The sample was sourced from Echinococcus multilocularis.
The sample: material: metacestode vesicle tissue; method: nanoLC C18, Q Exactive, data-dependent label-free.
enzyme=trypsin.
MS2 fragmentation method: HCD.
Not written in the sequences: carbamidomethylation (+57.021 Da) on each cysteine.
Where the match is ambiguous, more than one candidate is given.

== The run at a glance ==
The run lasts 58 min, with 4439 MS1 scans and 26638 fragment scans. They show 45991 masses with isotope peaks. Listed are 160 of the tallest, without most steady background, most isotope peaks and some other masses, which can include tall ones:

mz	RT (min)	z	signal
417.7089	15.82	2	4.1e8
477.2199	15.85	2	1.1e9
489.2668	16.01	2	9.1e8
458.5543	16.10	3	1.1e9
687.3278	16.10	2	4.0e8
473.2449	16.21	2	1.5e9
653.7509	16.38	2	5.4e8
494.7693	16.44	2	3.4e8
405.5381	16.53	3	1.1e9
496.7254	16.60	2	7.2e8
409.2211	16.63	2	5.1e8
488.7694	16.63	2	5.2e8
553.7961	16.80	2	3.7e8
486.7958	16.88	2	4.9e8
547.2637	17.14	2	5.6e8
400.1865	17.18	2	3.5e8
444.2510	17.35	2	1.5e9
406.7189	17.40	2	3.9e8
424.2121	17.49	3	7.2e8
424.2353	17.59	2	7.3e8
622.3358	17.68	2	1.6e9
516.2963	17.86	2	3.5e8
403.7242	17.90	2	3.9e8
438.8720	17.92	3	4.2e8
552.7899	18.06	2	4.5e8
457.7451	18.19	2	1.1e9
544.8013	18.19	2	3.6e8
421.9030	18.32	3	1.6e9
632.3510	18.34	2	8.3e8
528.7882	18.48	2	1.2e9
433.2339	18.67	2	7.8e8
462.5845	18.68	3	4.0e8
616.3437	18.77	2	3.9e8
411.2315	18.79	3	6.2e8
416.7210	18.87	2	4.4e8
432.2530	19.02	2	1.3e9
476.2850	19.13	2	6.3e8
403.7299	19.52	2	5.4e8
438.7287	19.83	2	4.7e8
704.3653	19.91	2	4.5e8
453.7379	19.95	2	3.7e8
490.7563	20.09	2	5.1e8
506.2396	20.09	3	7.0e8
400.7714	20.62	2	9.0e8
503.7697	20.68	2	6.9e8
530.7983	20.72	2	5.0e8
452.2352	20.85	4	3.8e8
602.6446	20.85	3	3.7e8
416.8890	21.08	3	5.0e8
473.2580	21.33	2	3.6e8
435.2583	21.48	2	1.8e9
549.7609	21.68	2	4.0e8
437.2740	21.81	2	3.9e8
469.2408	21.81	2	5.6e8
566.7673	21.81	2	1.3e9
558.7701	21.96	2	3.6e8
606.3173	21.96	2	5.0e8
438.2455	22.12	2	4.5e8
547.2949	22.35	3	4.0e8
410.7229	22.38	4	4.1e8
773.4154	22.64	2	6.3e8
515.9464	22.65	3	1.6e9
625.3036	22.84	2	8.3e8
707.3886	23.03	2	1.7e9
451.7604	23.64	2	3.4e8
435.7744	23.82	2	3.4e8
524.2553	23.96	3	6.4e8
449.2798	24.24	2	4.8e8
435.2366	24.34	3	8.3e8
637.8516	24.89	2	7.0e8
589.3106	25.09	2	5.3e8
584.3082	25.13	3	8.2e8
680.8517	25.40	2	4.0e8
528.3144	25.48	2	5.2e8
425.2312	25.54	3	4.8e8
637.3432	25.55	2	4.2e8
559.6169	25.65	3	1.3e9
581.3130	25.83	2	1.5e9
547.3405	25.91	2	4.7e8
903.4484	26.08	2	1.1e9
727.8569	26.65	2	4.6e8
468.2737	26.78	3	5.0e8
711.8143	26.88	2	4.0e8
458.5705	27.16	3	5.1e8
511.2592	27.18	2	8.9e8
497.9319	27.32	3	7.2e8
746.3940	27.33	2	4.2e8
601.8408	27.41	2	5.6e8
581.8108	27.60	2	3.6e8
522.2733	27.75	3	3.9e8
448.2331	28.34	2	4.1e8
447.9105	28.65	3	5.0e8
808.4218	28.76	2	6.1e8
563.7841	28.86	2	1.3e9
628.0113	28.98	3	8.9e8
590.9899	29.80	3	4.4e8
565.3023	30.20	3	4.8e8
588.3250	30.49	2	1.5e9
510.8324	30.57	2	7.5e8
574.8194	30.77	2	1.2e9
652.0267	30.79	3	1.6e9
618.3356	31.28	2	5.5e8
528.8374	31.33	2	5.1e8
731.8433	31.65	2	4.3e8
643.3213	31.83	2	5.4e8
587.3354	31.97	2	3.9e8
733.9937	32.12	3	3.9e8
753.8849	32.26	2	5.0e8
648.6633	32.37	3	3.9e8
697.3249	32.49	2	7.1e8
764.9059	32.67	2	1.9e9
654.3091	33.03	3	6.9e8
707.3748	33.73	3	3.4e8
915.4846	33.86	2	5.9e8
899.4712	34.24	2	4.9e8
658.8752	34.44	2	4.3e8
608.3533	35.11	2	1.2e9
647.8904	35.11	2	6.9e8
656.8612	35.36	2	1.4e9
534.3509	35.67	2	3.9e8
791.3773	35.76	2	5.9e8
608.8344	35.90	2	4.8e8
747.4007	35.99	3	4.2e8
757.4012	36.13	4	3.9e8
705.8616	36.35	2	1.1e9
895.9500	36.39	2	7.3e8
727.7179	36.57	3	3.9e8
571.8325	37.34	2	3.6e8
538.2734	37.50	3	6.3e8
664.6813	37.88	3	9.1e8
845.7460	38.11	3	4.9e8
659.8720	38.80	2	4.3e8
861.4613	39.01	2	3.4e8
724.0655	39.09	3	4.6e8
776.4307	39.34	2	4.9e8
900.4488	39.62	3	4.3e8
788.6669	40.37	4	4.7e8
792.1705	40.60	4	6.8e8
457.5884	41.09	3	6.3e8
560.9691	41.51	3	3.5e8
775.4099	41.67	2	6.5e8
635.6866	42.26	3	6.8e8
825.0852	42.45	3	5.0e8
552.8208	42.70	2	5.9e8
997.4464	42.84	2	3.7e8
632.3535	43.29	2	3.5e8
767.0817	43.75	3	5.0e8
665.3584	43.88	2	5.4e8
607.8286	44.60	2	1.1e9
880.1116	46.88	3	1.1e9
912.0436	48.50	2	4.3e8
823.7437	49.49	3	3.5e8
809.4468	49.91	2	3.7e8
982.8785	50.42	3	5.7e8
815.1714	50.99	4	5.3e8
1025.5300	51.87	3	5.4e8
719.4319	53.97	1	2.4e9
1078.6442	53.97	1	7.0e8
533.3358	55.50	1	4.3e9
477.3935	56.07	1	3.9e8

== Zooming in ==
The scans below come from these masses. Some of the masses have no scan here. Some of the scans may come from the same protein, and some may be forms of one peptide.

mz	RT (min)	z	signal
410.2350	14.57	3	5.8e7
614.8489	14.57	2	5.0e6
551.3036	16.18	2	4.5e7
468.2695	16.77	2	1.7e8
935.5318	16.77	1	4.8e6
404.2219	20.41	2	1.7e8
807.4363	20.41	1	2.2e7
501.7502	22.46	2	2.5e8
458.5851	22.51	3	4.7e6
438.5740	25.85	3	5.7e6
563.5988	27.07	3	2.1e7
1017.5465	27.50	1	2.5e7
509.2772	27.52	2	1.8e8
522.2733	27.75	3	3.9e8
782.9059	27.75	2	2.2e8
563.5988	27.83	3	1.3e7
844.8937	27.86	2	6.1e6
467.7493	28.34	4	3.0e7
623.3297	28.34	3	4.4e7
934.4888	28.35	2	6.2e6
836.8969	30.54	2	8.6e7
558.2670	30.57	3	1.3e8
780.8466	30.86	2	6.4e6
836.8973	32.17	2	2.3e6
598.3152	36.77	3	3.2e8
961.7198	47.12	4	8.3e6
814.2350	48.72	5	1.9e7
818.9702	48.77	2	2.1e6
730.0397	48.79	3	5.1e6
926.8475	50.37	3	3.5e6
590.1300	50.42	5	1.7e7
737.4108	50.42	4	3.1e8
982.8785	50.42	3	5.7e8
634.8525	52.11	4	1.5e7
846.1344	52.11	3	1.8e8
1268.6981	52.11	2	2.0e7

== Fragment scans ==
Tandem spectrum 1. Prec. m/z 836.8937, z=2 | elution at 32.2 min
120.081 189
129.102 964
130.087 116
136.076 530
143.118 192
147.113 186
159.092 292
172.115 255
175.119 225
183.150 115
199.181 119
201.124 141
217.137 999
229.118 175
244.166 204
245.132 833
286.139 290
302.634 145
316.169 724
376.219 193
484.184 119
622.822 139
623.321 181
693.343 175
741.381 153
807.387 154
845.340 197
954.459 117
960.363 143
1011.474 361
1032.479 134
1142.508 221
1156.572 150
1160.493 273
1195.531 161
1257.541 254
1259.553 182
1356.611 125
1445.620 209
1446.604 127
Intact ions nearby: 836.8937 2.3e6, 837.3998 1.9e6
Rank 1: KVGEVTVDMMYGGMR - strong
Fragment annotation: 175.119 [y1], 845.340 [y7], 960.363 [y8], 1160.493 [y10], 1259.553 [y11], 1445.620 [y13], 136.076 [Y immonium]
Further peaks fit a co-eluting peptide: MLAVDMGFNSTETQK/2 at m/z 836.39, with 147.113 [y1], 245.132 [b2], 316.169 [b3], 376.219 [y3], 693.343 [y6], 807.387 [y7], 1011.474 [y9], 1142.508 [y10], 1257.541 [y11], 1356.611 [y12]

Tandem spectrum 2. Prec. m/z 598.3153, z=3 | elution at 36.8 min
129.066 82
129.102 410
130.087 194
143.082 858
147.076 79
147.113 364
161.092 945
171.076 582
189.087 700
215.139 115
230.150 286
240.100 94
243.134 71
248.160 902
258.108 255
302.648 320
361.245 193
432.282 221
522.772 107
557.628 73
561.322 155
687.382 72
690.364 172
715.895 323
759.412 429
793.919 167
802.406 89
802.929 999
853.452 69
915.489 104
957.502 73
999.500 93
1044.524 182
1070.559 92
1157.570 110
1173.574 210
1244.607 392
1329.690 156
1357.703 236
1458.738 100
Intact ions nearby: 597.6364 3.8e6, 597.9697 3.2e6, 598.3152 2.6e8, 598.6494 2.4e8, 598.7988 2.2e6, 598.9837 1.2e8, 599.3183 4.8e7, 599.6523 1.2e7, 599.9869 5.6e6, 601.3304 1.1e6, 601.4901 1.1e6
Rank 1: STSSGSLRDVLEEAITK - very strong
Fragment annotation: 147.113 [y1], 248.160 [y2], 361.245 [y3], 432.282 [y4], 561.322 [y5], 690.364 [y6], 687.382 [y12^2+], 715.895 [y13^2+], 759.412 [y14^2+], 802.929 [y15^2+], 853.452 [y16^2+], 189.087 [b2], 129.102 [y1-18], 130.087 [y1-17], 230.150 [y2-18], 793.919 [y15-18^2+], 171.076 [b2-18], 258.108 [b3-18], 161.092 [a2], 215.139 [internal IT], 243.134 [internal LE]

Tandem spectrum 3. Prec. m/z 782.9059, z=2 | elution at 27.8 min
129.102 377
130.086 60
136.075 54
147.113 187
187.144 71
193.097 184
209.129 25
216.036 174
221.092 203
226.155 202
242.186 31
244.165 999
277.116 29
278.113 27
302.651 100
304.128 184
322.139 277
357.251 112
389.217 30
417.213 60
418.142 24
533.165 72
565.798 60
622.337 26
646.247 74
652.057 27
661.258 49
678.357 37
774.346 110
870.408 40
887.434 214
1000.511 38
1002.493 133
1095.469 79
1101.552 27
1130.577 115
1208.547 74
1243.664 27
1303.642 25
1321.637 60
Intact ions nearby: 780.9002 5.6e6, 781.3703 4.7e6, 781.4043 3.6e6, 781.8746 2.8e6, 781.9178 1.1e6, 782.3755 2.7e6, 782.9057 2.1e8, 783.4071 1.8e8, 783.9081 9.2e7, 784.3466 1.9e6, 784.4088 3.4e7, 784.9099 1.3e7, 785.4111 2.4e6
Rank 1: GYTIKDCQELLPK - very strong
Fragment annotation: 147.113 [y1], 244.165 [y2], 357.251 [y3], 1002.493 [y8], 1130.577 [y9], 565.798 [y9^2+], 1243.664 [y10], 622.337 [y10^2+], 221.092 [b2], 322.139 [b3], 678.357 [b6], 1095.469 [b9], 1208.547 [b10], 1321.637 [b11], 129.102 [y1-18], 130.086 [y1-17], 226.155 [y2-18], 304.128 [b3-18], 417.213 [b4-18], 1303.642 [b11-18], 193.097 [a2], 242.186 [internal IK], 418.142 [internal CQE], 533.165 [internal DCQE], 136.075 [Y immonium]

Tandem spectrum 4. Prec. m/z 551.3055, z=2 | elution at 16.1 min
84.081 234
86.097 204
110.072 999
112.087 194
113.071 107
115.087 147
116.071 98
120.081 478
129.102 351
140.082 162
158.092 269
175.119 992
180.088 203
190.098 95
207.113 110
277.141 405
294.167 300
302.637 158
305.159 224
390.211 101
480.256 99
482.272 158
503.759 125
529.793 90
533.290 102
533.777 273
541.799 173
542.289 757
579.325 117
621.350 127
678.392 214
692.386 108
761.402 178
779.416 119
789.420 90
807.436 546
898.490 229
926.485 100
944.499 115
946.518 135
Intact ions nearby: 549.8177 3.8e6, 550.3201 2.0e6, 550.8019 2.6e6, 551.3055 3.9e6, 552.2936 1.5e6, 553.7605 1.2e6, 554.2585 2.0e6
Rank 1: HREVVASFR isolated at M+1 - very strong
Fragment annotation: 175.119 [y1], 480.256 [y4], 579.325 [y5], 678.392 [y6], 807.436 [y7], 482.272 [y8^2+], 294.167 [b2], 621.350 [b5], 692.386 [b6], 779.416 [b7], 390.211 [b7^2+], 926.485 [b8], 158.092 [y1-17], 305.159 [y2-17], 789.420 [y7-18], 946.518 [y8-17], 277.141 [b2-17], 761.402 [b7-18], 898.490 [a8], 541.799 [prec-18^2+], 542.289 [prec-17^2+], 110.072 [H immonium], 112.087 [R-17 immonium], 120.081 [F immonium]

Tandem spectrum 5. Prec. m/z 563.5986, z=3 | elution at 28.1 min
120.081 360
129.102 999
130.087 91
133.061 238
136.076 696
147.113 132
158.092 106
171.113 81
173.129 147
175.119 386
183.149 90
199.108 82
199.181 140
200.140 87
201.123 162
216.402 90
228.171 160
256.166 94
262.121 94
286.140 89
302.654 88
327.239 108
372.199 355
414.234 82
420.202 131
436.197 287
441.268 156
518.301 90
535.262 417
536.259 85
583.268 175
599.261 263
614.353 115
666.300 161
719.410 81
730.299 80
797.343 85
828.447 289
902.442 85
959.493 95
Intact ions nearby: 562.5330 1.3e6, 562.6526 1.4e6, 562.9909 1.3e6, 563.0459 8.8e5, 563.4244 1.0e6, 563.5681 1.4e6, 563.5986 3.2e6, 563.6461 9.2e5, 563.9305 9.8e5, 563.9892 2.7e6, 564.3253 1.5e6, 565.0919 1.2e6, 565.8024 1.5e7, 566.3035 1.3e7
Rank 1: KVGEVTVDMM(ox)YGGMR - strong; KVGEVTVDMMYGGM(ox)R - very weak
Same sequence; the site is what is uncertain.
Fragment annotation (first sequence): 175.119 [y1], 420.202 [y4], 583.268 [y5], 730.299 [y6], 228.171 [b2], 414.234 [b4], 614.353 [b6], 828.447 [b8], 959.493 [b9], 158.092 [y1-17], 666.300 [y6-64], 797.343 [y7-64], 199.108 [b4-17^2+], 286.140 [internal VGE], 136.076 [Y immonium]

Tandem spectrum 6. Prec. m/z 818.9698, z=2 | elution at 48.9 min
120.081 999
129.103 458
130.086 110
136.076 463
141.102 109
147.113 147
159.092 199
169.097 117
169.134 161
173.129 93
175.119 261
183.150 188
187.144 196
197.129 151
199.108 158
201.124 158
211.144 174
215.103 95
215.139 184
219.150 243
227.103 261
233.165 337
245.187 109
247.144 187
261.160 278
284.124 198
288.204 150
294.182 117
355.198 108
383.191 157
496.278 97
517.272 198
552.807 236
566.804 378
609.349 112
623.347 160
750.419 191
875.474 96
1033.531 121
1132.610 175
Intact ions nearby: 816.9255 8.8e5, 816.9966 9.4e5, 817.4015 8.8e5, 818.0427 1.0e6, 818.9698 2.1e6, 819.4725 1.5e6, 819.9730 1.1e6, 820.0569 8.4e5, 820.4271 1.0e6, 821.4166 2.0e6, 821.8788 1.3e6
Rank 1: APGGKEPLPEGVLFLL - moderate
Fragment annotation: 245.187 [y2], 169.097 [b2], 750.419 [b8], 1033.531 [b11], 517.272 [b11^2+], 1132.610 [b12], 566.804 [b12^2+], 623.347 [b13^2+], 141.102 [a2], 284.124 [internal PEG], 355.198 [internal KEP], 383.191 [internal PEGV], 496.278 [internal PEGVL], 120.081 [F immonium]

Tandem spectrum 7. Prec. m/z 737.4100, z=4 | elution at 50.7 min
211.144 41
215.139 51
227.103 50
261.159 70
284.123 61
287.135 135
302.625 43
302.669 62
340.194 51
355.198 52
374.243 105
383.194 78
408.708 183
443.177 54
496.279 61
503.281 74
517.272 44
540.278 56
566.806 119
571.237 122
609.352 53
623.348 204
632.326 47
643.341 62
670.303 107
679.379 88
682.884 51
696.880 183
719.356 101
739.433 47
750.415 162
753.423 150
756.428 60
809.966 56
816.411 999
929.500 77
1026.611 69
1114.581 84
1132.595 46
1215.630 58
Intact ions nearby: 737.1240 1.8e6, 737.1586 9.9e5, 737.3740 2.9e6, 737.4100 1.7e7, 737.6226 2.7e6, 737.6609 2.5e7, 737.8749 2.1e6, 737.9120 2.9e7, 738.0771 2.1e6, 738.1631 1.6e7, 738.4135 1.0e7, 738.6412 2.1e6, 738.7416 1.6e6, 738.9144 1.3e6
Rank 1: APGGKEPLPEGVLFLLLTGQIPSEEQVK - very strong
Fragment annotation: 374.243 [y3], 503.281 [y4], 632.326 [y5], 719.356 [y6], 816.411 [y7], 408.708 [y7^2+], 929.500 [y8], 1114.581 [y10], 1215.630 [y11], 540.278 [b6], 750.415 [b8], 517.272 [b11^2+], 1132.595 [b12], 566.806 [b12^2+], 623.348 [b13^2+], 696.880 [b14^2+], 753.423 [b15^2+], 809.966 [b16^2+], 211.144 [internal PL], 215.139 [internal LT], 227.103 [internal EP], 261.159 [internal LF], 284.123 [internal PEG], 287.135 [internal TGQ], 355.198 [internal KEP], 383.194 [internal PEGV], 443.177 [internal PSEE], 496.279 [internal PEGVL], 571.237 [internal PSEEQ], 670.303 [internal PSEEQV]

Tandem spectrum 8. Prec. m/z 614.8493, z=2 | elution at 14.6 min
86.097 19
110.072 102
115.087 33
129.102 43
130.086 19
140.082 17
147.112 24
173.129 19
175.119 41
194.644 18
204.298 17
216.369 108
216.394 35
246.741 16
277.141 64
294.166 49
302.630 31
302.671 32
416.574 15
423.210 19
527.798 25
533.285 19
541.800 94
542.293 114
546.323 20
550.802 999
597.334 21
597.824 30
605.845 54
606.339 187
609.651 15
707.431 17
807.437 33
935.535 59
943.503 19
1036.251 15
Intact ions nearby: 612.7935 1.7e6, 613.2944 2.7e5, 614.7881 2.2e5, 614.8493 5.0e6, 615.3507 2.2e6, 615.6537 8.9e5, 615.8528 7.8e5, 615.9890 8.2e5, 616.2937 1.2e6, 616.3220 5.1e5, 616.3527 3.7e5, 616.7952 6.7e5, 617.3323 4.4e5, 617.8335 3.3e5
Rank 1: HREVVASFRK - very strong
Fragment annotation: 147.112 [y1], 707.431 [y6], 935.535 [y8], 546.323 [y9^2+], 294.166 [b2], 423.210 [b3], 541.800 [b9^2+], 129.102 [y1-18], 130.086 [y1-17], 277.141 [b2-17], 533.285 [b9-17^2+], 605.845 [prec-18^2+], 606.339 [prec-17^2+], 110.072 [H immonium]

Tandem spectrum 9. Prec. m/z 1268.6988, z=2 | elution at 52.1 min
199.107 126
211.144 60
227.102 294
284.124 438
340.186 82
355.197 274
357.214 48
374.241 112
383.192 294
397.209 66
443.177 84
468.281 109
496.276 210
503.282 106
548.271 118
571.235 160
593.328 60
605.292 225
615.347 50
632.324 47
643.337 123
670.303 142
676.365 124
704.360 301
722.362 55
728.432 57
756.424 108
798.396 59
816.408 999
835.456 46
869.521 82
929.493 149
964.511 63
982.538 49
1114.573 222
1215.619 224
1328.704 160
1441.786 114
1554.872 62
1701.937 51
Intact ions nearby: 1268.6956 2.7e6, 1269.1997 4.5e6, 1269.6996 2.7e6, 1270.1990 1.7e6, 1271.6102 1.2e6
Against scan 7, the neutral mass is about 410.23 Da lighter. Shared peaks include that scan's y3, y4, y5, y7, y8, y10 and y11. Shifted by that mass: that scan's b8 to 340.186 (b3 here).
Rank 1: EPLPEGVLFLLLTGQIPSEEQVK - very strong
Fragment annotation: 374.241 [y3], 503.282 [y4], 632.324 [y5], 816.408 [y7], 929.493 [y8], 1114.573 [y10], 1215.619 [y11], 1328.704 [y12], 1441.786 [y13], 1554.872 [y14], 1701.937 [y15], 227.102 [b2], 340.186 [b3], 835.456 [b8], 357.214 [y3-17], 798.396 [y7-18], 548.271 [b5-18], 605.292 [b6-18], 704.360 [b7-18], 964.511 [b9-18], 199.107 [a2], 211.144 [internal PL], 284.124 [internal PEG], 383.192 [internal PEGV], 397.209 [internal LPEG], 443.177 [internal PSEE], 496.276 [internal PEGVL], 571.235 [internal PSEEQ], 593.328 [internal PLPEGV], 670.303 [internal PSEEQV]

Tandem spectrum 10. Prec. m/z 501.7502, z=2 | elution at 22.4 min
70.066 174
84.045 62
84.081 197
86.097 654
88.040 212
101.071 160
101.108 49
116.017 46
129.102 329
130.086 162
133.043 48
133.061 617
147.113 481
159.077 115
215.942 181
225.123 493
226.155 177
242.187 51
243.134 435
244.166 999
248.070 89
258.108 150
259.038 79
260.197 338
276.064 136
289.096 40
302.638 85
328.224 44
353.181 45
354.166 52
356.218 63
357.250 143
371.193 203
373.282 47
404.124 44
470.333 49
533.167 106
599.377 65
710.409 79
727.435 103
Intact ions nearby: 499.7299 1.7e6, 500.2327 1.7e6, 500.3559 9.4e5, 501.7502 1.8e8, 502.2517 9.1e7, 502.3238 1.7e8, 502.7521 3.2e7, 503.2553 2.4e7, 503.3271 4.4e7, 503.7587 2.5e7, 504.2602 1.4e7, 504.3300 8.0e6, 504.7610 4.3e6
Compared with scan 3, this peptide measures about 562.31 Da lighter. The peaks in common include scan 3's y1, y2 and y3. Shifted by that mass: that scan's b9 to 533.167 (b4 here).
Rank 1: DCQELLPK - very strong
Fragment annotation: 147.113 [y1], 244.166 [y2], 357.250 [y3], 470.333 [y4], 599.377 [y5], 727.435 [y6], 276.064 [b2], 404.124 [b3], 533.167 [b4], 129.102 [y1-18], 130.086 [y1-17], 226.155 [y2-18], 710.409 [y6-17], 88.040 [a1], 248.070 [a2], 225.123 [internal EL-18], 243.134 [internal EL], 258.108 [internal QE], 289.096 [internal CQ], 353.181 [internal QEL-18], 356.218 [internal ELL], 371.193 [internal QEL], 70.066 [P immonium], 84.045 [E-18 immonium], 84.081 [K-17 immonium], 86.097 [L/I immonium], 101.071 [Q immonium], 101.108 [K immonium], 133.043 [C(cam) immonium]

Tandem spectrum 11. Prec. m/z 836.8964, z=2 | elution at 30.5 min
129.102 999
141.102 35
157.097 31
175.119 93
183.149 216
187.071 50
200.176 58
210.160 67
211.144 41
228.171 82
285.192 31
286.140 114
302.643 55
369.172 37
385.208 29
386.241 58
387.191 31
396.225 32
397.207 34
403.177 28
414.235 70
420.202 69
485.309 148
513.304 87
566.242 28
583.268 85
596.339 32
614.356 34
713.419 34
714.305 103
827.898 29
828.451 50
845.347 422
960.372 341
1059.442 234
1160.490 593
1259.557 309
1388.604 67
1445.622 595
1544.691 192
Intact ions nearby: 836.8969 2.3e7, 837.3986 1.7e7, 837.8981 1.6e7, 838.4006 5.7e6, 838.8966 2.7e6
Same precursor as scan 1, but 2 min earlier. Recurring here: scan 1's y1, y7, y8, y10, y11 and y13.
Rank 1: KVGEVTVDMMYGGMR - very strong
Fragment annotation: 175.119 [y1], 420.202 [y4], 583.268 [y5], 714.305 [y6], 845.347 [y7], 960.372 [y8], 1059.442 [y9], 1160.490 [y10], 1259.557 [y11], 1388.604 [y12], 1445.622 [y13], 1544.691 [y14], 228.171 [b2], 285.192 [b3], 414.235 [b4], 513.304 [b5], 614.356 [b6], 713.419 [b7], 828.451 [b8], 403.177 [y4-17], 566.242 [y5-17], 210.160 [b2-18], 211.144 [b2-17], 396.225 [b4-18], 397.207 [b4-17], 596.339 [b6-18], 200.176 [a2], 386.241 [a4], 485.309 [a5], 827.898 [prec-18^2+], 129.102 [internal VG-28], 157.097 [internal VG], 187.071 [internal GE], 286.140 [internal VGE], 385.208 [internal VGEV], 387.191 [internal GEVT]

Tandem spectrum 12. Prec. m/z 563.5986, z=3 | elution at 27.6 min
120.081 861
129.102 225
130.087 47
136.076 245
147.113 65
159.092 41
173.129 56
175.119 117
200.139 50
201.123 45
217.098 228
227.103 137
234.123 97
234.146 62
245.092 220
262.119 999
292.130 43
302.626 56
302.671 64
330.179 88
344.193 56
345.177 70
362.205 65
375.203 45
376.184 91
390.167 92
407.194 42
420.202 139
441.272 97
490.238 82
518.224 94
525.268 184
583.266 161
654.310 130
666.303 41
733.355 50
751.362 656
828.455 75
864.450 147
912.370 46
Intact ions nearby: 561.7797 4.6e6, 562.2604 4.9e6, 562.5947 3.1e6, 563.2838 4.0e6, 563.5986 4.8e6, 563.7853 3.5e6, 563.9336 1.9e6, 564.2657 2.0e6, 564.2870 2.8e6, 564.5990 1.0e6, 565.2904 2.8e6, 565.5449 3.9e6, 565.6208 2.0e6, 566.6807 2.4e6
Rank 1: KVGEVTVDM(ox)MYGGMR - weak; KVGEVTVDMM(ox)YGGMR - weak
Same sequence; the site is what is uncertain.
Fragment annotation (first sequence): 175.119 [y1], 420.202 [y4], 583.266 [y5], 828.455 [b8], 912.370 [y8-64], 136.076 [Y immonium]

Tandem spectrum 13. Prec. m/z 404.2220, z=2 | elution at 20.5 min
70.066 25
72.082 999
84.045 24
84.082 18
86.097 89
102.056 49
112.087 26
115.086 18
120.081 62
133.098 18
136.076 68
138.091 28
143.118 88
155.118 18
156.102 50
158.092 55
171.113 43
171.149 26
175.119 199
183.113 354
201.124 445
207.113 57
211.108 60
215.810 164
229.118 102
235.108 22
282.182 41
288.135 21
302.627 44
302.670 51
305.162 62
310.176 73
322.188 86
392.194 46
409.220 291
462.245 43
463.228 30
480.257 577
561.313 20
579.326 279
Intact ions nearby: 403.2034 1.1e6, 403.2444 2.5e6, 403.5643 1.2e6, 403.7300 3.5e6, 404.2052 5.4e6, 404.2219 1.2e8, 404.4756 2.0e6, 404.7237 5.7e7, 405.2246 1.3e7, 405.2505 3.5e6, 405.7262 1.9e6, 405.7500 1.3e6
Rank 1: EVVASFR - very strong
Fragment annotation: 175.119 [y1], 322.188 [y2], 409.220 [y3], 480.257 [y4], 579.326 [y5], 229.118 [b2], 158.092 [y1-17], 305.162 [y2-17], 392.194 [y3-17], 462.245 [y4-18], 463.228 [y4-17], 561.313 [y5-18], 211.108 [b2-18], 310.176 [b3-18], 102.056 [a1], 201.124 [a2], 143.118 [internal VA-28], 171.113 [internal VA], 207.113 [internal SF-28], 235.108 [internal SF], 72.082 [V immonium], 84.045 [E-18 immonium], 112.087 [R-17 immonium], 120.081 [F immonium]

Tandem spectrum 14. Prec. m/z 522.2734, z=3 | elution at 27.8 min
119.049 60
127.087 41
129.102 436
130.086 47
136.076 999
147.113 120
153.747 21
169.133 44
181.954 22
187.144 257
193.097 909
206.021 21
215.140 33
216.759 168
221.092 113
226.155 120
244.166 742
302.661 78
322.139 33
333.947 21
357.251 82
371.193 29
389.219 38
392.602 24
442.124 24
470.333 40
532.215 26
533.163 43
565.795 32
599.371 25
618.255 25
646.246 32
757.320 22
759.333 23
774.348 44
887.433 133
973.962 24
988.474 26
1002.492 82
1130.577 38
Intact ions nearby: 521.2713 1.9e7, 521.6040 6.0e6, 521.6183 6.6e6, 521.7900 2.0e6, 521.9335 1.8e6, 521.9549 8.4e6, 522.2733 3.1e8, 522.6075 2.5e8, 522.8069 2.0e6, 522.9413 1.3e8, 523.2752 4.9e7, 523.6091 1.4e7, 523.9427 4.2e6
The same neutral mass as scan 3, in a different charge state and at about the same time. Shared peaks include that scan's b2, b3, y1, y2, y3, y8, y9 and y9^2+.
Rank 1: GYTIKDCQELLPK - very strong
Fragment annotation: 147.113 [y1], 244.166 [y2], 357.251 [y3], 470.333 [y4], 599.371 [y5], 1002.492 [y8], 1130.577 [y9], 565.795 [y9^2+], 221.092 [b2], 322.139 [b3], 129.102 [y1-18], 130.086 [y1-17], 226.155 [y2-18], 193.097 [a2], 187.144 [internal TI-28], 215.140 [internal TI], 371.193 [internal QEL], 532.215 [internal KDCQ], 533.163 [internal DCQE], 136.076 [Y immonium]

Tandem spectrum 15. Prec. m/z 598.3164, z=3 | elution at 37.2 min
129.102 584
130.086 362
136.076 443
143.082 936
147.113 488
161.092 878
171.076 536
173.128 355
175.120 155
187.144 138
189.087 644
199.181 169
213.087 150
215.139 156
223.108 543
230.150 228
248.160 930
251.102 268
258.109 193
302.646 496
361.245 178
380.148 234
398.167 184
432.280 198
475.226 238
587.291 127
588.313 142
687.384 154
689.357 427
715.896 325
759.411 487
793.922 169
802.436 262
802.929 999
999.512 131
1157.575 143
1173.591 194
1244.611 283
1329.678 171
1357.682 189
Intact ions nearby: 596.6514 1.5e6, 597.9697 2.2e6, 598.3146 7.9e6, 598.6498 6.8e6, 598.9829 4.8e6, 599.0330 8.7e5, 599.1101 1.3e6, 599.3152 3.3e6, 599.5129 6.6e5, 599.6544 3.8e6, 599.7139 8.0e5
Same precursor as scan 2 and at about the same time. Recurring here: scan 2's y1, y2, y3, y4, y12^2+, y13^2+, y14^2+ and y15^2+.
Rank 1: STSSGSLRDVLEEAITK - very strong
Fragment annotation: 147.113 [y1], 248.160 [y2], 361.245 [y3], 432.280 [y4], 687.384 [y12^2+], 715.896 [y13^2+], 759.411 [y14^2+], 802.929 [y15^2+], 189.087 [b2], 129.102 [y1-18], 130.086 [y1-17], 230.150 [y2-18], 793.922 [y15-18^2+], 171.076 [b2-18], 258.109 [b3-18], 161.092 [a2], 187.144 [internal IT-28], 215.139 [internal IT]

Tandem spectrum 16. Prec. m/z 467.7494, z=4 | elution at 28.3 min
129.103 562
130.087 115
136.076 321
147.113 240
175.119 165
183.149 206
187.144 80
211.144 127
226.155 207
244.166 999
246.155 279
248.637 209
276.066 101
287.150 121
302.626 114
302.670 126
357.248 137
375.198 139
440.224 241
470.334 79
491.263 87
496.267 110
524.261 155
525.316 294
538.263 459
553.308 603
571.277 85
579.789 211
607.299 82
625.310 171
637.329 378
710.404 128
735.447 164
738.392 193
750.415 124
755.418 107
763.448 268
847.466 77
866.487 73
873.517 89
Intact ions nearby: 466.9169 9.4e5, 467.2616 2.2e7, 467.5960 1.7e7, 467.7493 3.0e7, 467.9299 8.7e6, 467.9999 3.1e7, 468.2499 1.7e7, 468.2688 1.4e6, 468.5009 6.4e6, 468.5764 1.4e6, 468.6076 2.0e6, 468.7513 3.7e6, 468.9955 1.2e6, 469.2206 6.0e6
Relative to scan 14, the neutral mass is about 303.17 Da heavier. Shared peaks include scan 14's y1, y2, y3 and y4. Moved by the same mass: scan 14's b2 to 524.261 (b4 here), b3 to 625.310 (b5 here).
Rank 1: FRGYTIKDCQELLPK - very strong
Fragment annotation: 147.113 [y1], 244.166 [y2], 357.248 [y3], 470.334 [y4], 524.261 [b4], 625.310 [b5], 738.392 [b6], 866.487 [b7], 491.263 [b8^2+], 571.277 [b9^2+], 129.103 [y1-18], 130.087 [y1-17], 226.155 [y2-18], 710.404 [y6-17], 287.150 [b2-17], 607.299 [b5-18], 496.267 [a4], 136.076 [Y immonium]
Further peaks fit a co-eluting peptide: RPEGIPLVYEAR/3 at m/z 467.26, with 175.119 [y1], 246.155 [y2], 375.198 [y3], 440.224 [b4], 538.263 [y4], 553.308 [b5], 637.329 [y5], 750.415 [y6], 763.448 [b7], 847.466 [y7]

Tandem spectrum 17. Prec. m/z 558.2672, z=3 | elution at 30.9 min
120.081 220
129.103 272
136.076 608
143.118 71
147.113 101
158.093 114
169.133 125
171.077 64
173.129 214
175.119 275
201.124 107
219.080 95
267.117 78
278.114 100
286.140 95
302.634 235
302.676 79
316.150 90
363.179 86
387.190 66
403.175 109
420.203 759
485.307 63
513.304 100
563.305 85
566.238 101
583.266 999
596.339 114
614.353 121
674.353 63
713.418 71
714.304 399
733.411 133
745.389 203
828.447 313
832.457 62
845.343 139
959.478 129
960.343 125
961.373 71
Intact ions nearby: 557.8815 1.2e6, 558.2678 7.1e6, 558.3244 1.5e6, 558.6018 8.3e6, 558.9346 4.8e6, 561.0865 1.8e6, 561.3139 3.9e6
The same neutral mass as scan 11, at another charge and at about the same time. The peaks in common include that scan's b6, b7, b8, y1, y4, y5, y6 and y7.
Rank 1: KVGEVTVDMMYGGMR - very strong
Fragment annotation: 175.119 [y1], 363.179 [y3], 420.203 [y4], 583.266 [y5], 714.304 [y6], 845.343 [y7], 513.304 [b5], 614.353 [b6], 713.418 [b7], 828.447 [b8], 959.478 [b9], 158.093 [y1-17], 403.175 [y4-17], 566.238 [y5-17], 596.339 [b6-18], 485.307 [a5], 173.129 [internal VT-28], 201.124 [internal VT], 278.114 [internal YGG], 286.140 [internal VGE], 316.150 [internal TVD], 387.190 [internal GEVT], 136.076 [Y immonium]

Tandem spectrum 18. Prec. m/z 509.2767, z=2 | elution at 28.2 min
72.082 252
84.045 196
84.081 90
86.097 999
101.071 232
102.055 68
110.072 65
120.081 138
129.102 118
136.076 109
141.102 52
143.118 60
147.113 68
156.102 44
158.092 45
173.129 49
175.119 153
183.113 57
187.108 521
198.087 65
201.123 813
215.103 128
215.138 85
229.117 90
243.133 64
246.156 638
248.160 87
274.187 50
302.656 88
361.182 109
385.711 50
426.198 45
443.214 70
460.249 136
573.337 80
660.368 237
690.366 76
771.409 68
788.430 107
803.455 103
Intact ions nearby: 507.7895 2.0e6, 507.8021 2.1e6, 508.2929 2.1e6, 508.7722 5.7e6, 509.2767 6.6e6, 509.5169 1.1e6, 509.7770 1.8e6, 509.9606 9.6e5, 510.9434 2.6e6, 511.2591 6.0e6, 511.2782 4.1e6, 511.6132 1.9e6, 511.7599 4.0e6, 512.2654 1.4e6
Rank 1: DIQSIVDAR isolated at M+1 - strong; DVLEEAITK - very weak
More than one peptide fits the precursor and some of the fragments.
Fragment annotation (first sequence): 175.119 [y1], 246.156 [y2], 361.182 [y3], 460.249 [y4], 573.337 [y5], 660.368 [y6], 788.430 [y7], 229.117 [b2], 158.092 [y1-17], 771.409 [y7-17], 385.711 [y7-18^2+], 426.198 [b4-18], 201.123 [a2], 187.108 [internal VD-28], 215.103 [internal VD], 72.082 [V immonium], 84.045 [Q-17 immonium], 86.097 [L/I immonium], 101.071 [Q immonium]

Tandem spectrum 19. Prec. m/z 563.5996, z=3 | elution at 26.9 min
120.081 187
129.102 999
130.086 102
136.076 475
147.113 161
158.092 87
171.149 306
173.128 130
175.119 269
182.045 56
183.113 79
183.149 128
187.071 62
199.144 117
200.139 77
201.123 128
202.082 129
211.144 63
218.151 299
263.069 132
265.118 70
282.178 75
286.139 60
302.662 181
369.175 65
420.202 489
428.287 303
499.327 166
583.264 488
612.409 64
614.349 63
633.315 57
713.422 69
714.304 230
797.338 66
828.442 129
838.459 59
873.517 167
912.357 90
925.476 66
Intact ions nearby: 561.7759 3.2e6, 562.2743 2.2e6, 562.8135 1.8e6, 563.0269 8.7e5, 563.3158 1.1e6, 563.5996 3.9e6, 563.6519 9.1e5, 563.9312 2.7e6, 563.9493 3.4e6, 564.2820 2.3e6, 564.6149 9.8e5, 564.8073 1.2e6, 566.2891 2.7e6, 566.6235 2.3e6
The same precursor as scan 5. A modification may sit on another residue here, which would move the fragments between the two sites. Shared peaks include scan 5's b6, b8, y1, y4 and y5.
Rank 1: KVGEVTVDM(ox)MYGGMR - very strong
Fragment annotation: 175.119 [y1], 420.202 [y4], 583.264 [y5], 714.304 [y6], 614.349 [b6], 713.422 [b7], 828.442 [b8], 158.092 [y1-17], 797.338 [y7-64], 211.144 [b2-17], 286.139 [internal VGE], 136.076 [Y immonium]

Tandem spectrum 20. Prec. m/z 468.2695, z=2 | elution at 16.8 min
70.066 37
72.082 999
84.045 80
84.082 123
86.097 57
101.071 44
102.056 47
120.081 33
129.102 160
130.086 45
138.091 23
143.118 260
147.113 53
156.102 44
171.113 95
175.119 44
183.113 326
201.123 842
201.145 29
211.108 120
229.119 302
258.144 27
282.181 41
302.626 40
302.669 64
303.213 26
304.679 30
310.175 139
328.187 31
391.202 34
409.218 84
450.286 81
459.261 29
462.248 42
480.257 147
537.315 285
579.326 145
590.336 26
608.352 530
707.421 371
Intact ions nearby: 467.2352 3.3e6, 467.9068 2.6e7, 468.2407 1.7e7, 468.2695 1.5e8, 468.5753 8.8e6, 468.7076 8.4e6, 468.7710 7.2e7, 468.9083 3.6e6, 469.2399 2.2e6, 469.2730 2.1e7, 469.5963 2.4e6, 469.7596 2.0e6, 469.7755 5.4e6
Against scan 13, the neutral mass is about 128.10 Da heavier. Shared peaks include that scan's b2. Moved by the same mass: scan 13's y1 to 303.213 (y2 here), y2 to 450.286 (y3 here), y3 to 537.315 (y4 here), y4 to 608.352 (y5 here), y5 to 707.421 (y6 here).
Rank 1: EVVASFRK - very strong
Fragment annotation: 147.113 [y1], 303.213 [y2], 450.286 [y3], 537.315 [y4], 608.352 [y5], 304.679 [y5^2+], 707.421 [y6], 229.119 [b2], 328.187 [b3], 129.102 [y1-18], 130.086 [y1-17], 590.336 [y5-18], 211.108 [b2-18], 310.175 [b3-18], 102.056 [a1], 201.123 [a2], 459.261 [prec-18^2+], 143.118 [internal VA-28], 171.113 [internal VA], 258.144 [internal VAS], 462.248 [internal ASFR], 72.082 [V immonium], 84.045 [E-18 immonium], 84.082 [K-17 immonium], 120.081 [F immonium]

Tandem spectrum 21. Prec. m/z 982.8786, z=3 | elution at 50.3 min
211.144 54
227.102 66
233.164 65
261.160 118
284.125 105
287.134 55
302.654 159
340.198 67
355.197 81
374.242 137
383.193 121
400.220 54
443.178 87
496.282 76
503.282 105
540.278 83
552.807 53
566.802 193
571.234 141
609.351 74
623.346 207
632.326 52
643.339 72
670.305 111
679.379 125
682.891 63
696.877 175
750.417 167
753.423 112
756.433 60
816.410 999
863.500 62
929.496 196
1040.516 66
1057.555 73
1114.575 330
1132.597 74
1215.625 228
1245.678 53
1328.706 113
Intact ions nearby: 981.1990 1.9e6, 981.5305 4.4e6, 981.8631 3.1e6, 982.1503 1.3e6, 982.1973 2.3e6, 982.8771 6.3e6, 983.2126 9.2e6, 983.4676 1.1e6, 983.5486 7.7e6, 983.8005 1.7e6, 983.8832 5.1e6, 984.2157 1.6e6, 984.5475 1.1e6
Same neutral mass as scan 7, in a different charge state and at about the same time. Recurring here: that scan's b15^2+, y3, y4, y5, y7, y8, y10 and y11.
Rank 1: APGGKEPLPEGVLFLLLTGQIPSEEQVK - very strong
Fragment annotation: 374.242 [y3], 503.282 [y4], 632.326 [y5], 816.410 [y7], 929.496 [y8], 1057.555 [y9], 1114.575 [y10], 1215.625 [y11], 1328.706 [y12], 540.278 [b6], 750.417 [b8], 1132.597 [b12], 566.802 [b12^2+], 1245.678 [b13], 623.346 [b13^2+], 696.877 [b14^2+], 753.423 [b15^2+], 211.144 [internal PL], 227.102 [internal EP], 233.164 [internal LF-28], 261.160 [internal LF], 284.125 [internal PEG], 287.134 [internal TGQ], 340.198 [internal PGGK], 355.197 [internal KEP], 383.193 [internal PEGV], 400.220 [internal LTGQ], 443.178 [internal PSEE], 571.234 [internal PSEEQ], 670.305 [internal PSEEQV]

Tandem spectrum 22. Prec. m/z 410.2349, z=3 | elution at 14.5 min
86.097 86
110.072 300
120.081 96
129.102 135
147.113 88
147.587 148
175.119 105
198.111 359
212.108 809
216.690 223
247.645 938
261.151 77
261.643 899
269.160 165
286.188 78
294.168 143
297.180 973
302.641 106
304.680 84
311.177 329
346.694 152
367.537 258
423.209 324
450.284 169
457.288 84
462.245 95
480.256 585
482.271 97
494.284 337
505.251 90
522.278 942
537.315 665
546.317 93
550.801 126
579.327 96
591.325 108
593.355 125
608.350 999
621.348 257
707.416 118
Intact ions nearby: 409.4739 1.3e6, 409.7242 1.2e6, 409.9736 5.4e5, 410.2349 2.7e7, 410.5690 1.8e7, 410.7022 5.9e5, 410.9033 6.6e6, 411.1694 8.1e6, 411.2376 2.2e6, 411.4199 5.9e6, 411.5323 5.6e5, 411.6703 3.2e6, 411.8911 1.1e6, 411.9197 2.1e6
The same neutral mass as scan 8, at another charge and at about the same time. Recurring here: that scan's b2, b3, y1, y6 and y9^2+.
Rank 1: HREVVASFRK - very strong
Fragment annotation: 147.113 [y1], 450.284 [y3], 537.315 [y4], 269.160 [y4^2+], 608.350 [y5], 304.680 [y5^2+], 707.416 [y6], 546.317 [y9^2+], 294.168 [b2], 147.587 [b2^2+], 423.209 [b3], 212.108 [b3^2+], 522.278 [b4], 261.643 [b4^2+], 621.348 [b5], 311.177 [b5^2+], 346.694 [b6^2+], 129.102 [y1-18], 286.188 [y2-17], 591.325 [y5-17], 505.251 [b4-17], 494.284 [a4], 593.355 [a5], 462.245 [internal ASFR], 110.072 [H immonium], 120.081 [F immonium]

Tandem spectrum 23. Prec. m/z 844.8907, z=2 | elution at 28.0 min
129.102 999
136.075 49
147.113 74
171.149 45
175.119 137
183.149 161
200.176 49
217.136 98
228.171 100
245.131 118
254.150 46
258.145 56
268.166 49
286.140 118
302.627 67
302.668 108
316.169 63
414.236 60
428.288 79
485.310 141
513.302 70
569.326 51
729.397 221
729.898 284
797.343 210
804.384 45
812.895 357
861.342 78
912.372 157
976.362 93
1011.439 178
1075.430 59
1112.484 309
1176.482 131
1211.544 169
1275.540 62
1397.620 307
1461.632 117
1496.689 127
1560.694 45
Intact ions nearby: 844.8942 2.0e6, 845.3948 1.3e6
Rank 1: KVGEVTVDMM(ox)YGGMR - weak; KVGEVTVDM(ox)MYGGMR - weak; KVGEVTVDMMYGGM(ox)R - very weak
Same sequence; the site is what is uncertain.
Fragment annotation (first sequence): 175.119 [y1], 861.342 [y7], 976.362 [y8], 1075.430 [y9], 1176.482 [y10], 1275.540 [y11], 1461.632 [y13], 1560.694 [y14], 228.171 [b2], 414.236 [b4], 513.302 [b5], 797.343 [y7-64], 912.372 [y8-64], 1011.439 [y9-64], 1112.484 [y10-64], 1397.620 [y13-64], 1496.689 [y14-64], 268.166 [b3-17], 200.176 [a2], 485.310 [a5], 812.895 [prec-64^2+], 136.075 [Y immonium]

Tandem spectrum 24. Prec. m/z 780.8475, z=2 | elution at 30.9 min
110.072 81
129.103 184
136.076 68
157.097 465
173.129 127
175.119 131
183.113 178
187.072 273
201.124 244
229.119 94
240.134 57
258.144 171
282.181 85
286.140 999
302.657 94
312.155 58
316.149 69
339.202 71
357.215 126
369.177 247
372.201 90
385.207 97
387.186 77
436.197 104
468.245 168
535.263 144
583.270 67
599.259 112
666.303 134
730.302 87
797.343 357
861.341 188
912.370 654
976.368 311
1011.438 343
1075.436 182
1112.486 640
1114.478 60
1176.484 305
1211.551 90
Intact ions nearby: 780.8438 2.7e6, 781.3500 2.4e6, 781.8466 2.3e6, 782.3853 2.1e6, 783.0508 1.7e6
Compared with scan 5, the neutral mass is about 128.09 Da lighter. Recurring here: scan 5's y1 and y6. Moved by the same mass: that scan's b4 to 286.140 (b3 here).
Rank 1: VGEVTVDMMYGGM(ox)R - strong
Fragment annotation: 175.119 [y1], 436.197 [y4], 599.259 [y5], 730.302 [y6], 861.341 [y7], 976.368 [y8], 1075.436 [y9], 1176.484 [y10], 157.097 [b2], 286.140 [b3], 385.207 [b4], 372.201 [y4-64], 535.263 [y5-64], 666.303 [y6-64], 797.343 [y7-64], 912.370 [y8-64], 1011.438 [y9-64], 1112.486 [y10-64], 1211.551 [y11-64], 468.245 [b5-18], 129.103 [a2], 258.144 [a3], 357.215 [a4], 173.129 [internal VT-28], 183.113 [internal VT-18], 187.072 [internal GE], 201.124 [internal VT], 229.119 [internal EV], 316.149 [internal TVD], 387.186 [internal GEVT], 136.076 [Y immonium]

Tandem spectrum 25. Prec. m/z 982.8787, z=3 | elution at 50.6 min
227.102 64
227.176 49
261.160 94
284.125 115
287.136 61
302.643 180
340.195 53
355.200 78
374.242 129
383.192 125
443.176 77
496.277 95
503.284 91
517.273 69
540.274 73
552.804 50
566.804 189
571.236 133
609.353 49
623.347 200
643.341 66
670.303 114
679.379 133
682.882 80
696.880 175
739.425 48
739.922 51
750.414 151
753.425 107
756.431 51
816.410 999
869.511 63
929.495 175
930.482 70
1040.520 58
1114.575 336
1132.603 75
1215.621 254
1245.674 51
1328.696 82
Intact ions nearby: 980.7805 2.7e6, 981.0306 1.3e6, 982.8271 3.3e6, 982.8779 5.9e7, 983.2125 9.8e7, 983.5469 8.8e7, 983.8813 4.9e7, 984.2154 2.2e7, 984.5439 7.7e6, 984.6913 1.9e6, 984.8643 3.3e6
Same precursor as scan 21 and at about the same time. The peaks in common include scan 21's b15^2+, y3, y4, y7, y8, y10, y11 and y12.
Rank 1: APGGKEPLPEGVLFLLLTGQIPSEEQVK - very strong
Fragment annotation: 374.242 [y3], 503.284 [y4], 816.410 [y7], 929.495 [y8], 1114.575 [y10], 1215.621 [y11], 1328.696 [y12], 540.274 [b6], 750.414 [b8], 517.273 [b11^2+], 1132.603 [b12], 566.804 [b12^2+], 1245.674 [b13], 623.347 [b13^2+], 696.880 [b14^2+], 753.425 [b15^2+], 1040.520 [y9-17], 227.102 [internal EP], 227.176 [internal LL], 261.160 [internal LF], 284.125 [internal PEG], 287.136 [internal TGQ], 340.195 [internal PGGK], 355.200 [internal KEP], 383.192 [internal PEGV], 443.176 [internal PSEE], 496.277 [internal PEGVL], 571.236 [internal PSEEQ], 670.303 [internal PSEEQV]

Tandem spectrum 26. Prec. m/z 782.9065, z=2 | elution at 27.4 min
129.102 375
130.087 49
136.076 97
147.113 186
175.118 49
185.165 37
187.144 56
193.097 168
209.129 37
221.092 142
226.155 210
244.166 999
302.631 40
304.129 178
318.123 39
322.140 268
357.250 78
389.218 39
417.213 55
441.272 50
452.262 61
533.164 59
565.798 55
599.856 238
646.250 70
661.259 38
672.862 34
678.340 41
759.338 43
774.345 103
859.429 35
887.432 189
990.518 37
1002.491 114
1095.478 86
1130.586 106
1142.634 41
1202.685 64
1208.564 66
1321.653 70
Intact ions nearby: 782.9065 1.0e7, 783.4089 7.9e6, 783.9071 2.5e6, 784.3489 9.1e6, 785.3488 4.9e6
Same neutral mass as scan 14, at another charge and at about the same time. Recurring here: that scan's b2, b3, y1, y2, y3, y8, y9 and y9^2+.
Rank 1: GYTIKDCQELLPK - very strong
Fragment annotation: 147.113 [y1], 244.166 [y2], 357.250 [y3], 1002.491 [y8], 1130.586 [y9], 565.798 [y9^2+], 672.862 [y11^2+], 221.092 [b2], 322.140 [b3], 678.340 [b6], 1095.478 [b9], 1208.564 [b10], 1321.653 [b11], 129.102 [y1-18], 130.087 [y1-17], 226.155 [y2-18], 304.129 [b3-18], 417.213 [b4-18], 193.097 [a2], 533.164 [internal DCQE], 136.076 [Y immonium]

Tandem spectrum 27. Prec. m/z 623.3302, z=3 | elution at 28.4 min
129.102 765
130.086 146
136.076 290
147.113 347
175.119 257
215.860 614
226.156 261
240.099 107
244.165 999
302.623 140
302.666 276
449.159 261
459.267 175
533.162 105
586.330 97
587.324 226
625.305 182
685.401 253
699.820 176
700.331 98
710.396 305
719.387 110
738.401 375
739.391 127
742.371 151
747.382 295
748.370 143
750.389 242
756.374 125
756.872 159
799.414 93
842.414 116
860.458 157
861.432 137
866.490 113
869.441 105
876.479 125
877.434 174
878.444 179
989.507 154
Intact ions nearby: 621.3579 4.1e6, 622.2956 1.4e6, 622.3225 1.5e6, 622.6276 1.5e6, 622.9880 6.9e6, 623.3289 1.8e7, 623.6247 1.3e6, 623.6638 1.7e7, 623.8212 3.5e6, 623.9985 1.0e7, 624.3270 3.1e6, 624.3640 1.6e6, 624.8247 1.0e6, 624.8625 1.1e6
The same neutral mass as scan 16, in a different charge state and at about the same time. Recurring here: scan 16's b5, b6, b7, y1 and y2.
Rank 1: FRGYTIKDCQELLPK - very strong
Fragment annotation: 147.113 [y1], 244.165 [y2], 625.305 [b5], 738.401 [b6], 866.490 [b7], 699.820 [b11^2+], 756.374 [b12^2+], 861.432 [b14^2+], 129.102 [y1-18], 130.086 [y1-17], 226.156 [y2-18], 710.396 [y6-17], 869.441 [y7-18], 533.162 [internal DCQE], 136.076 [Y immonium], 756.872 [b12^2+ iso1]

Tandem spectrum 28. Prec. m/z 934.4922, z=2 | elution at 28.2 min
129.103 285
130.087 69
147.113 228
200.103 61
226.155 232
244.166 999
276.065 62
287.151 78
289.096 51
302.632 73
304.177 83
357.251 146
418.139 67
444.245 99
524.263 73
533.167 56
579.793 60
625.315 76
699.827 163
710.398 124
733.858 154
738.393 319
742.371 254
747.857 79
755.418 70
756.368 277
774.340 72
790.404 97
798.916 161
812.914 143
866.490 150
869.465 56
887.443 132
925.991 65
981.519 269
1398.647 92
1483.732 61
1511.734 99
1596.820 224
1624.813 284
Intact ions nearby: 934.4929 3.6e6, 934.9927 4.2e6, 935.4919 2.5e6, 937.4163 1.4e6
The same neutral mass as scan 27, at another charge and at about the same time. Recurring here: that scan's b5, b6, b7, b11^2+, b12^2+, y1 and y2.
Rank 1: FRGYTIKDCQELLPK - very strong
Fragment annotation: 147.113 [y1], 244.166 [y2], 357.251 [y3], 304.177 [b2], 524.263 [b4], 625.315 [b5], 738.393 [b6], 866.490 [b7], 981.519 [b8], 1398.647 [b11], 699.827 [b11^2+], 1511.734 [b12], 756.368 [b12^2+], 1624.813 [b13], 812.914 [b13^2+], 129.103 [y1-18], 130.087 [y1-17], 226.155 [y2-18], 869.465 [y7-18], 287.151 [b2-17], 747.857 [b12-17^2+], 710.398 [a6], 1483.732 [a12], 1596.820 [a13], 276.065 [internal DC], 289.096 [internal CQ], 418.139 [internal CQE], 533.167 [internal DCQE]

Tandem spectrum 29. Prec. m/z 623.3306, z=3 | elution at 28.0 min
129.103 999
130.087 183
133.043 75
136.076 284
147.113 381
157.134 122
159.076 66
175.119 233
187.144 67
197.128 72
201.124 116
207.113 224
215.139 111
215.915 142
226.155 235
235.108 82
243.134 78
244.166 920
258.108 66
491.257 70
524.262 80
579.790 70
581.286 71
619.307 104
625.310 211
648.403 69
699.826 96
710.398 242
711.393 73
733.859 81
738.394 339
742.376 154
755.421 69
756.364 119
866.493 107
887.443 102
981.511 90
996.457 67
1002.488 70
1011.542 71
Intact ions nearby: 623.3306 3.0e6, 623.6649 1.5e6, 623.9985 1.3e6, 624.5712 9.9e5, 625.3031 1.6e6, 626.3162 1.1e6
The same neutral mass as scan 28, in a different charge state and at about the same time. The peaks in common include that scan's b5, b6, b7, b8, b11^2+, b12^2+, y1 and y2.
Rank 1: FRGYTIKDCQELLPK - very strong
Fragment annotation: 147.113 [y1], 244.166 [y2], 1002.488 [y8], 524.262 [b4], 625.310 [b5], 738.394 [b6], 866.493 [b7], 981.511 [b8], 491.257 [b8^2+], 699.826 [b11^2+], 756.364 [b12^2+], 129.103 [y1-18], 130.087 [y1-17], 226.155 [y2-18], 710.398 [y6-17], 187.144 [internal TI-28], 197.128 [internal TI-18], 215.139 [internal TI], 243.134 [internal EL], 258.108 [internal QE], 133.043 [C(cam) immonium], 136.076 [Y immonium]

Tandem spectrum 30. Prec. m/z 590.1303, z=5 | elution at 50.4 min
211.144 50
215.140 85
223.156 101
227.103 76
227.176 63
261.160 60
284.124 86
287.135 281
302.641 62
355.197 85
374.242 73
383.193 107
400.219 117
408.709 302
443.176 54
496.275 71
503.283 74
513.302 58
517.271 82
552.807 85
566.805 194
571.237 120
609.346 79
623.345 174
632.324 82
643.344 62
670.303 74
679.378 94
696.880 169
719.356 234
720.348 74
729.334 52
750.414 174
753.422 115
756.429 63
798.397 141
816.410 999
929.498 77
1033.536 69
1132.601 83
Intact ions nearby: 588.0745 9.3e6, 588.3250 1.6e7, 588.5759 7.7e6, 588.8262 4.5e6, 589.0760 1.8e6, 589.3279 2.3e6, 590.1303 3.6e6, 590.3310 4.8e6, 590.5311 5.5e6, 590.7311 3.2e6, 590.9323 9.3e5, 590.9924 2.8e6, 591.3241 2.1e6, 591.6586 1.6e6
Same neutral mass as scan 25, in a different charge state and at about the same time. Recurring here: scan 25's b12^2+, b13^2+, b14^2+, b15^2+, y3, y4, y7 and y8.
Rank 1: APGGKEPLPEGVLFLLLTGQIPSEEQVK - strong
Fragment annotation: 374.242 [y3], 503.283 [y4], 632.324 [y5], 719.356 [y6], 816.410 [y7], 408.709 [y7^2+], 929.498 [y8], 750.414 [b8], 1033.536 [b11], 517.271 [b11^2+], 1132.601 [b12], 566.805 [b12^2+], 623.345 [b13^2+], 696.880 [b14^2+], 753.422 [b15^2+], 798.397 [y7-18], 211.144 [internal PL], 215.140 [internal LT], 227.103 [internal EP], 227.176 [internal LL], 261.160 [internal LF], 284.124 [internal PEG], 287.135 [internal TGQ], 355.197 [internal KEP], 383.193 [internal PEGV], 400.219 [internal LTGQ], 443.176 [internal PSEE], 496.275 [internal PEGVL], 571.237 [internal PSEEQ], 643.344 [internal PEGVLF], 670.303 [internal PSEEQV]

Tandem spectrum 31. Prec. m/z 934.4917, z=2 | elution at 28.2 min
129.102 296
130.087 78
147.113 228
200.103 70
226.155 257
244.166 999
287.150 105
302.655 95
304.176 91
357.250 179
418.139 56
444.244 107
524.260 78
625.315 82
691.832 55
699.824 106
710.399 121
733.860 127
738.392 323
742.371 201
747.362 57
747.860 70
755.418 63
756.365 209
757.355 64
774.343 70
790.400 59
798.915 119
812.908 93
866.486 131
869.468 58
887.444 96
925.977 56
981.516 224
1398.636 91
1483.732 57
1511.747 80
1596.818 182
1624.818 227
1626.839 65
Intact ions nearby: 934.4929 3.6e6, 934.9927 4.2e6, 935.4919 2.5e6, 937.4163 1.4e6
The same neutral mass as scan 27, at another charge and at about the same time. The peaks in common include that scan's b5, b6, b7, b11^2+, b12^2+, y1 and y2.
Rank 1: FRGYTIKDCQELLPK - very strong
Fragment annotation: 147.113 [y1], 244.166 [y2], 357.250 [y3], 304.176 [b2], 524.260 [b4], 625.315 [b5], 738.392 [b6], 866.486 [b7], 981.516 [b8], 1398.636 [b11], 699.824 [b11^2+], 1511.747 [b12], 756.365 [b12^2+], 1624.818 [b13], 812.908 [b13^2+], 129.102 [y1-18], 130.087 [y1-17], 226.155 [y2-18], 710.399 [y6-17], 287.150 [b2-17], 747.362 [b12-18^2+], 747.860 [b12-17^2+], 1483.732 [a12], 1596.818 [a13], 925.977 [prec-17^2+], 418.139 [internal CQE]

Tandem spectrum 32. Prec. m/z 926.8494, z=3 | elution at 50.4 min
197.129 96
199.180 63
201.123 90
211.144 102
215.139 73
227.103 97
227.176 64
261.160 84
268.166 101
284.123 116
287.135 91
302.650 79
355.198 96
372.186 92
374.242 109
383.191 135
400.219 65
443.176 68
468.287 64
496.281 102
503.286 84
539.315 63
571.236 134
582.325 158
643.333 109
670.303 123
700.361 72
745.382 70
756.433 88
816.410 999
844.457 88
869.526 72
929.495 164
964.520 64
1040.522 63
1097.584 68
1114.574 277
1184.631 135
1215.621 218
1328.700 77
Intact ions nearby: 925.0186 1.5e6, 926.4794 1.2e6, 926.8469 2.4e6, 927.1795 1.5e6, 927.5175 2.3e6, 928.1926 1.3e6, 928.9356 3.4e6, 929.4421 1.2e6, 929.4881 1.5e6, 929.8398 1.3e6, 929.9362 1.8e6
Compared with scan 7, this peptide measures about 168.08 Da lighter. Shared peaks include scan 7's y3, y4, y7, y8, y10 and y11. Moved by the same mass: that scan's b6 to 372.186 (b4 here), b8 to 582.325 (b6 here), b12 to 964.520 (b10 here).
Rank 1: GGKEPLPEGVLFLLLTGQIPSEEQVK - strong
Fragment annotation: 374.242 [y3], 503.286 [y4], 816.410 [y7], 929.495 [y8], 1114.574 [y10], 1215.621 [y11], 1328.700 [y12], 372.186 [b4], 582.325 [b6], 964.520 [b10], 1040.522 [y9-17], 197.129 [internal LT-18], 199.180 [internal LL-28], 211.144 [internal PL], 215.139 [internal LT], 227.103 [internal EP], 227.176 [internal LL], 261.160 [internal LF], 284.123 [internal PEG], 287.135 [internal TGQ], 355.198 [internal KEP], 383.191 [internal PEGV], 400.219 [internal LTGQ], 443.176 [internal PSEE], 496.281 [internal PEGVL], 571.236 [internal PSEEQ], 670.303 [internal PSEEQV]

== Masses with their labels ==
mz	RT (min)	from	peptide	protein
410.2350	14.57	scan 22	HREVVASFRK	Citrate synthase (A0A068YK77)
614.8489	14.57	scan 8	HREVVASFRK	Citrate synthase (A0A068YK77)
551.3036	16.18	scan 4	HREVVASFR isolated at M+1	Citrate synthase (A0A068YK77)
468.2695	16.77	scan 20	EVVASFRK	Citrate synthase (A0A068YK77)
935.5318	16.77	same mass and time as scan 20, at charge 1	EVVASFRK	Citrate synthase (A0A068YK77)
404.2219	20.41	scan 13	EVVASFR	Citrate synthase (A0A068YK77)
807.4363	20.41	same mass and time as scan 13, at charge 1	EVVASFR	Citrate synthase (A0A068YK77)
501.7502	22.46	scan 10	DCQELLPK	Citrate synthase (A0A068YK77)
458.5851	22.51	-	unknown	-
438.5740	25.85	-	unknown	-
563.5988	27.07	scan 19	KVGEVTVDM(ox)MYGGMR	Citrate synthase (A0A068YK77)
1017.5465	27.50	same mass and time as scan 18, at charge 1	DIQSIVDAR isolated at M+1	Actin protein 3B (A0A068XZE9)
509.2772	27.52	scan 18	DIQSIVDAR isolated at M+1	Actin protein 3B (A0A068XZE9)
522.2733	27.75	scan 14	GYTIKDCQELLPK	Citrate synthase (A0A068YK77)
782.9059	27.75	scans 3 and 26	GYTIKDCQELLPK	Citrate synthase (A0A068YK77)
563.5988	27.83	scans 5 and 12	KVGEVTVDMM(ox)YGGMR (site uncertain)	Citrate synthase (A0A068YK77)
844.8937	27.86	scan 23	KVGEVTVDMM(ox)YGGMR (site uncertain)	Citrate synthase (A0A068YK77)
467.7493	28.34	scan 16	FRGYTIKDCQELLPK	Citrate synthase (A0A068YK77)
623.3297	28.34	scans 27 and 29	FRGYTIKDCQELLPK	Citrate synthase (A0A068YK77)
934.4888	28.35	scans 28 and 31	FRGYTIKDCQELLPK	Citrate synthase (A0A068YK77)
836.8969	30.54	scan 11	KVGEVTVDMMYGGMR	Citrate synthase (A0A068YK77)
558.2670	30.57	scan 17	KVGEVTVDMMYGGMR	Citrate synthase (A0A068YK77)
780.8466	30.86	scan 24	VGEVTVDMMYGGM(ox)R	Citrate synthase (A0A068YK77)
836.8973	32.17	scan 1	KVGEVTVDMMYGGMR	Citrate synthase (A0A068YK77)
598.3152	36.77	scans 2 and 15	STSSGSLRDVLEEAITK	Citrate synthase (A0A068YK77)
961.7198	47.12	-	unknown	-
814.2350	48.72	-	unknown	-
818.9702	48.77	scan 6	APGGKEPLPEGVLFLL (uncertain)	Citrate synthase (A0A068YK77), if the peptide is right
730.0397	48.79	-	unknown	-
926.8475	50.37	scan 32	GGKEPLPEGVLFLLLTGQIPSEEQVK	Citrate synthase (A0A068YK77)
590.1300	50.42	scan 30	APGGKEPLPEGVLFLLLTGQIPSEEQVK	Citrate synthase (A0A068YK77)
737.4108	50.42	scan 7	APGGKEPLPEGVLFLLLTGQIPSEEQVK	Citrate synthase (A0A068YK77)
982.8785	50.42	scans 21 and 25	APGGKEPLPEGVLFLLLTGQIPSEEQVK	Citrate synthase (A0A068YK77)
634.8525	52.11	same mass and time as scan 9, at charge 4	EPLPEGVLFLLLTGQIPSEEQVK	Citrate synthase (A0A068YK77)
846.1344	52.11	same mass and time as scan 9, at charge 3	EPLPEGVLFLLLTGQIPSEEQVK	Citrate synthase (A0A068YK77)
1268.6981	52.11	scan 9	EPLPEGVLFLLLTGQIPSEEQVK	Citrate synthase (A0A068YK77)

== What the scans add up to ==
- Scans 1, 2, 3, 4, 5, 7, 8, 9, 10, 11, 12, 13, 14, 15, 16, 17, 19, 20, 21, 22, 23, 24, 25, 26, 27, 28, 29, 30, 31 and 32: 13 peptides of Citrate synthase (EmuJ_001028500, A0A068YK77). These scans cover residues 28-54, 60-74 and 94-136 of its 465 residues. Scan 6 may belong here too.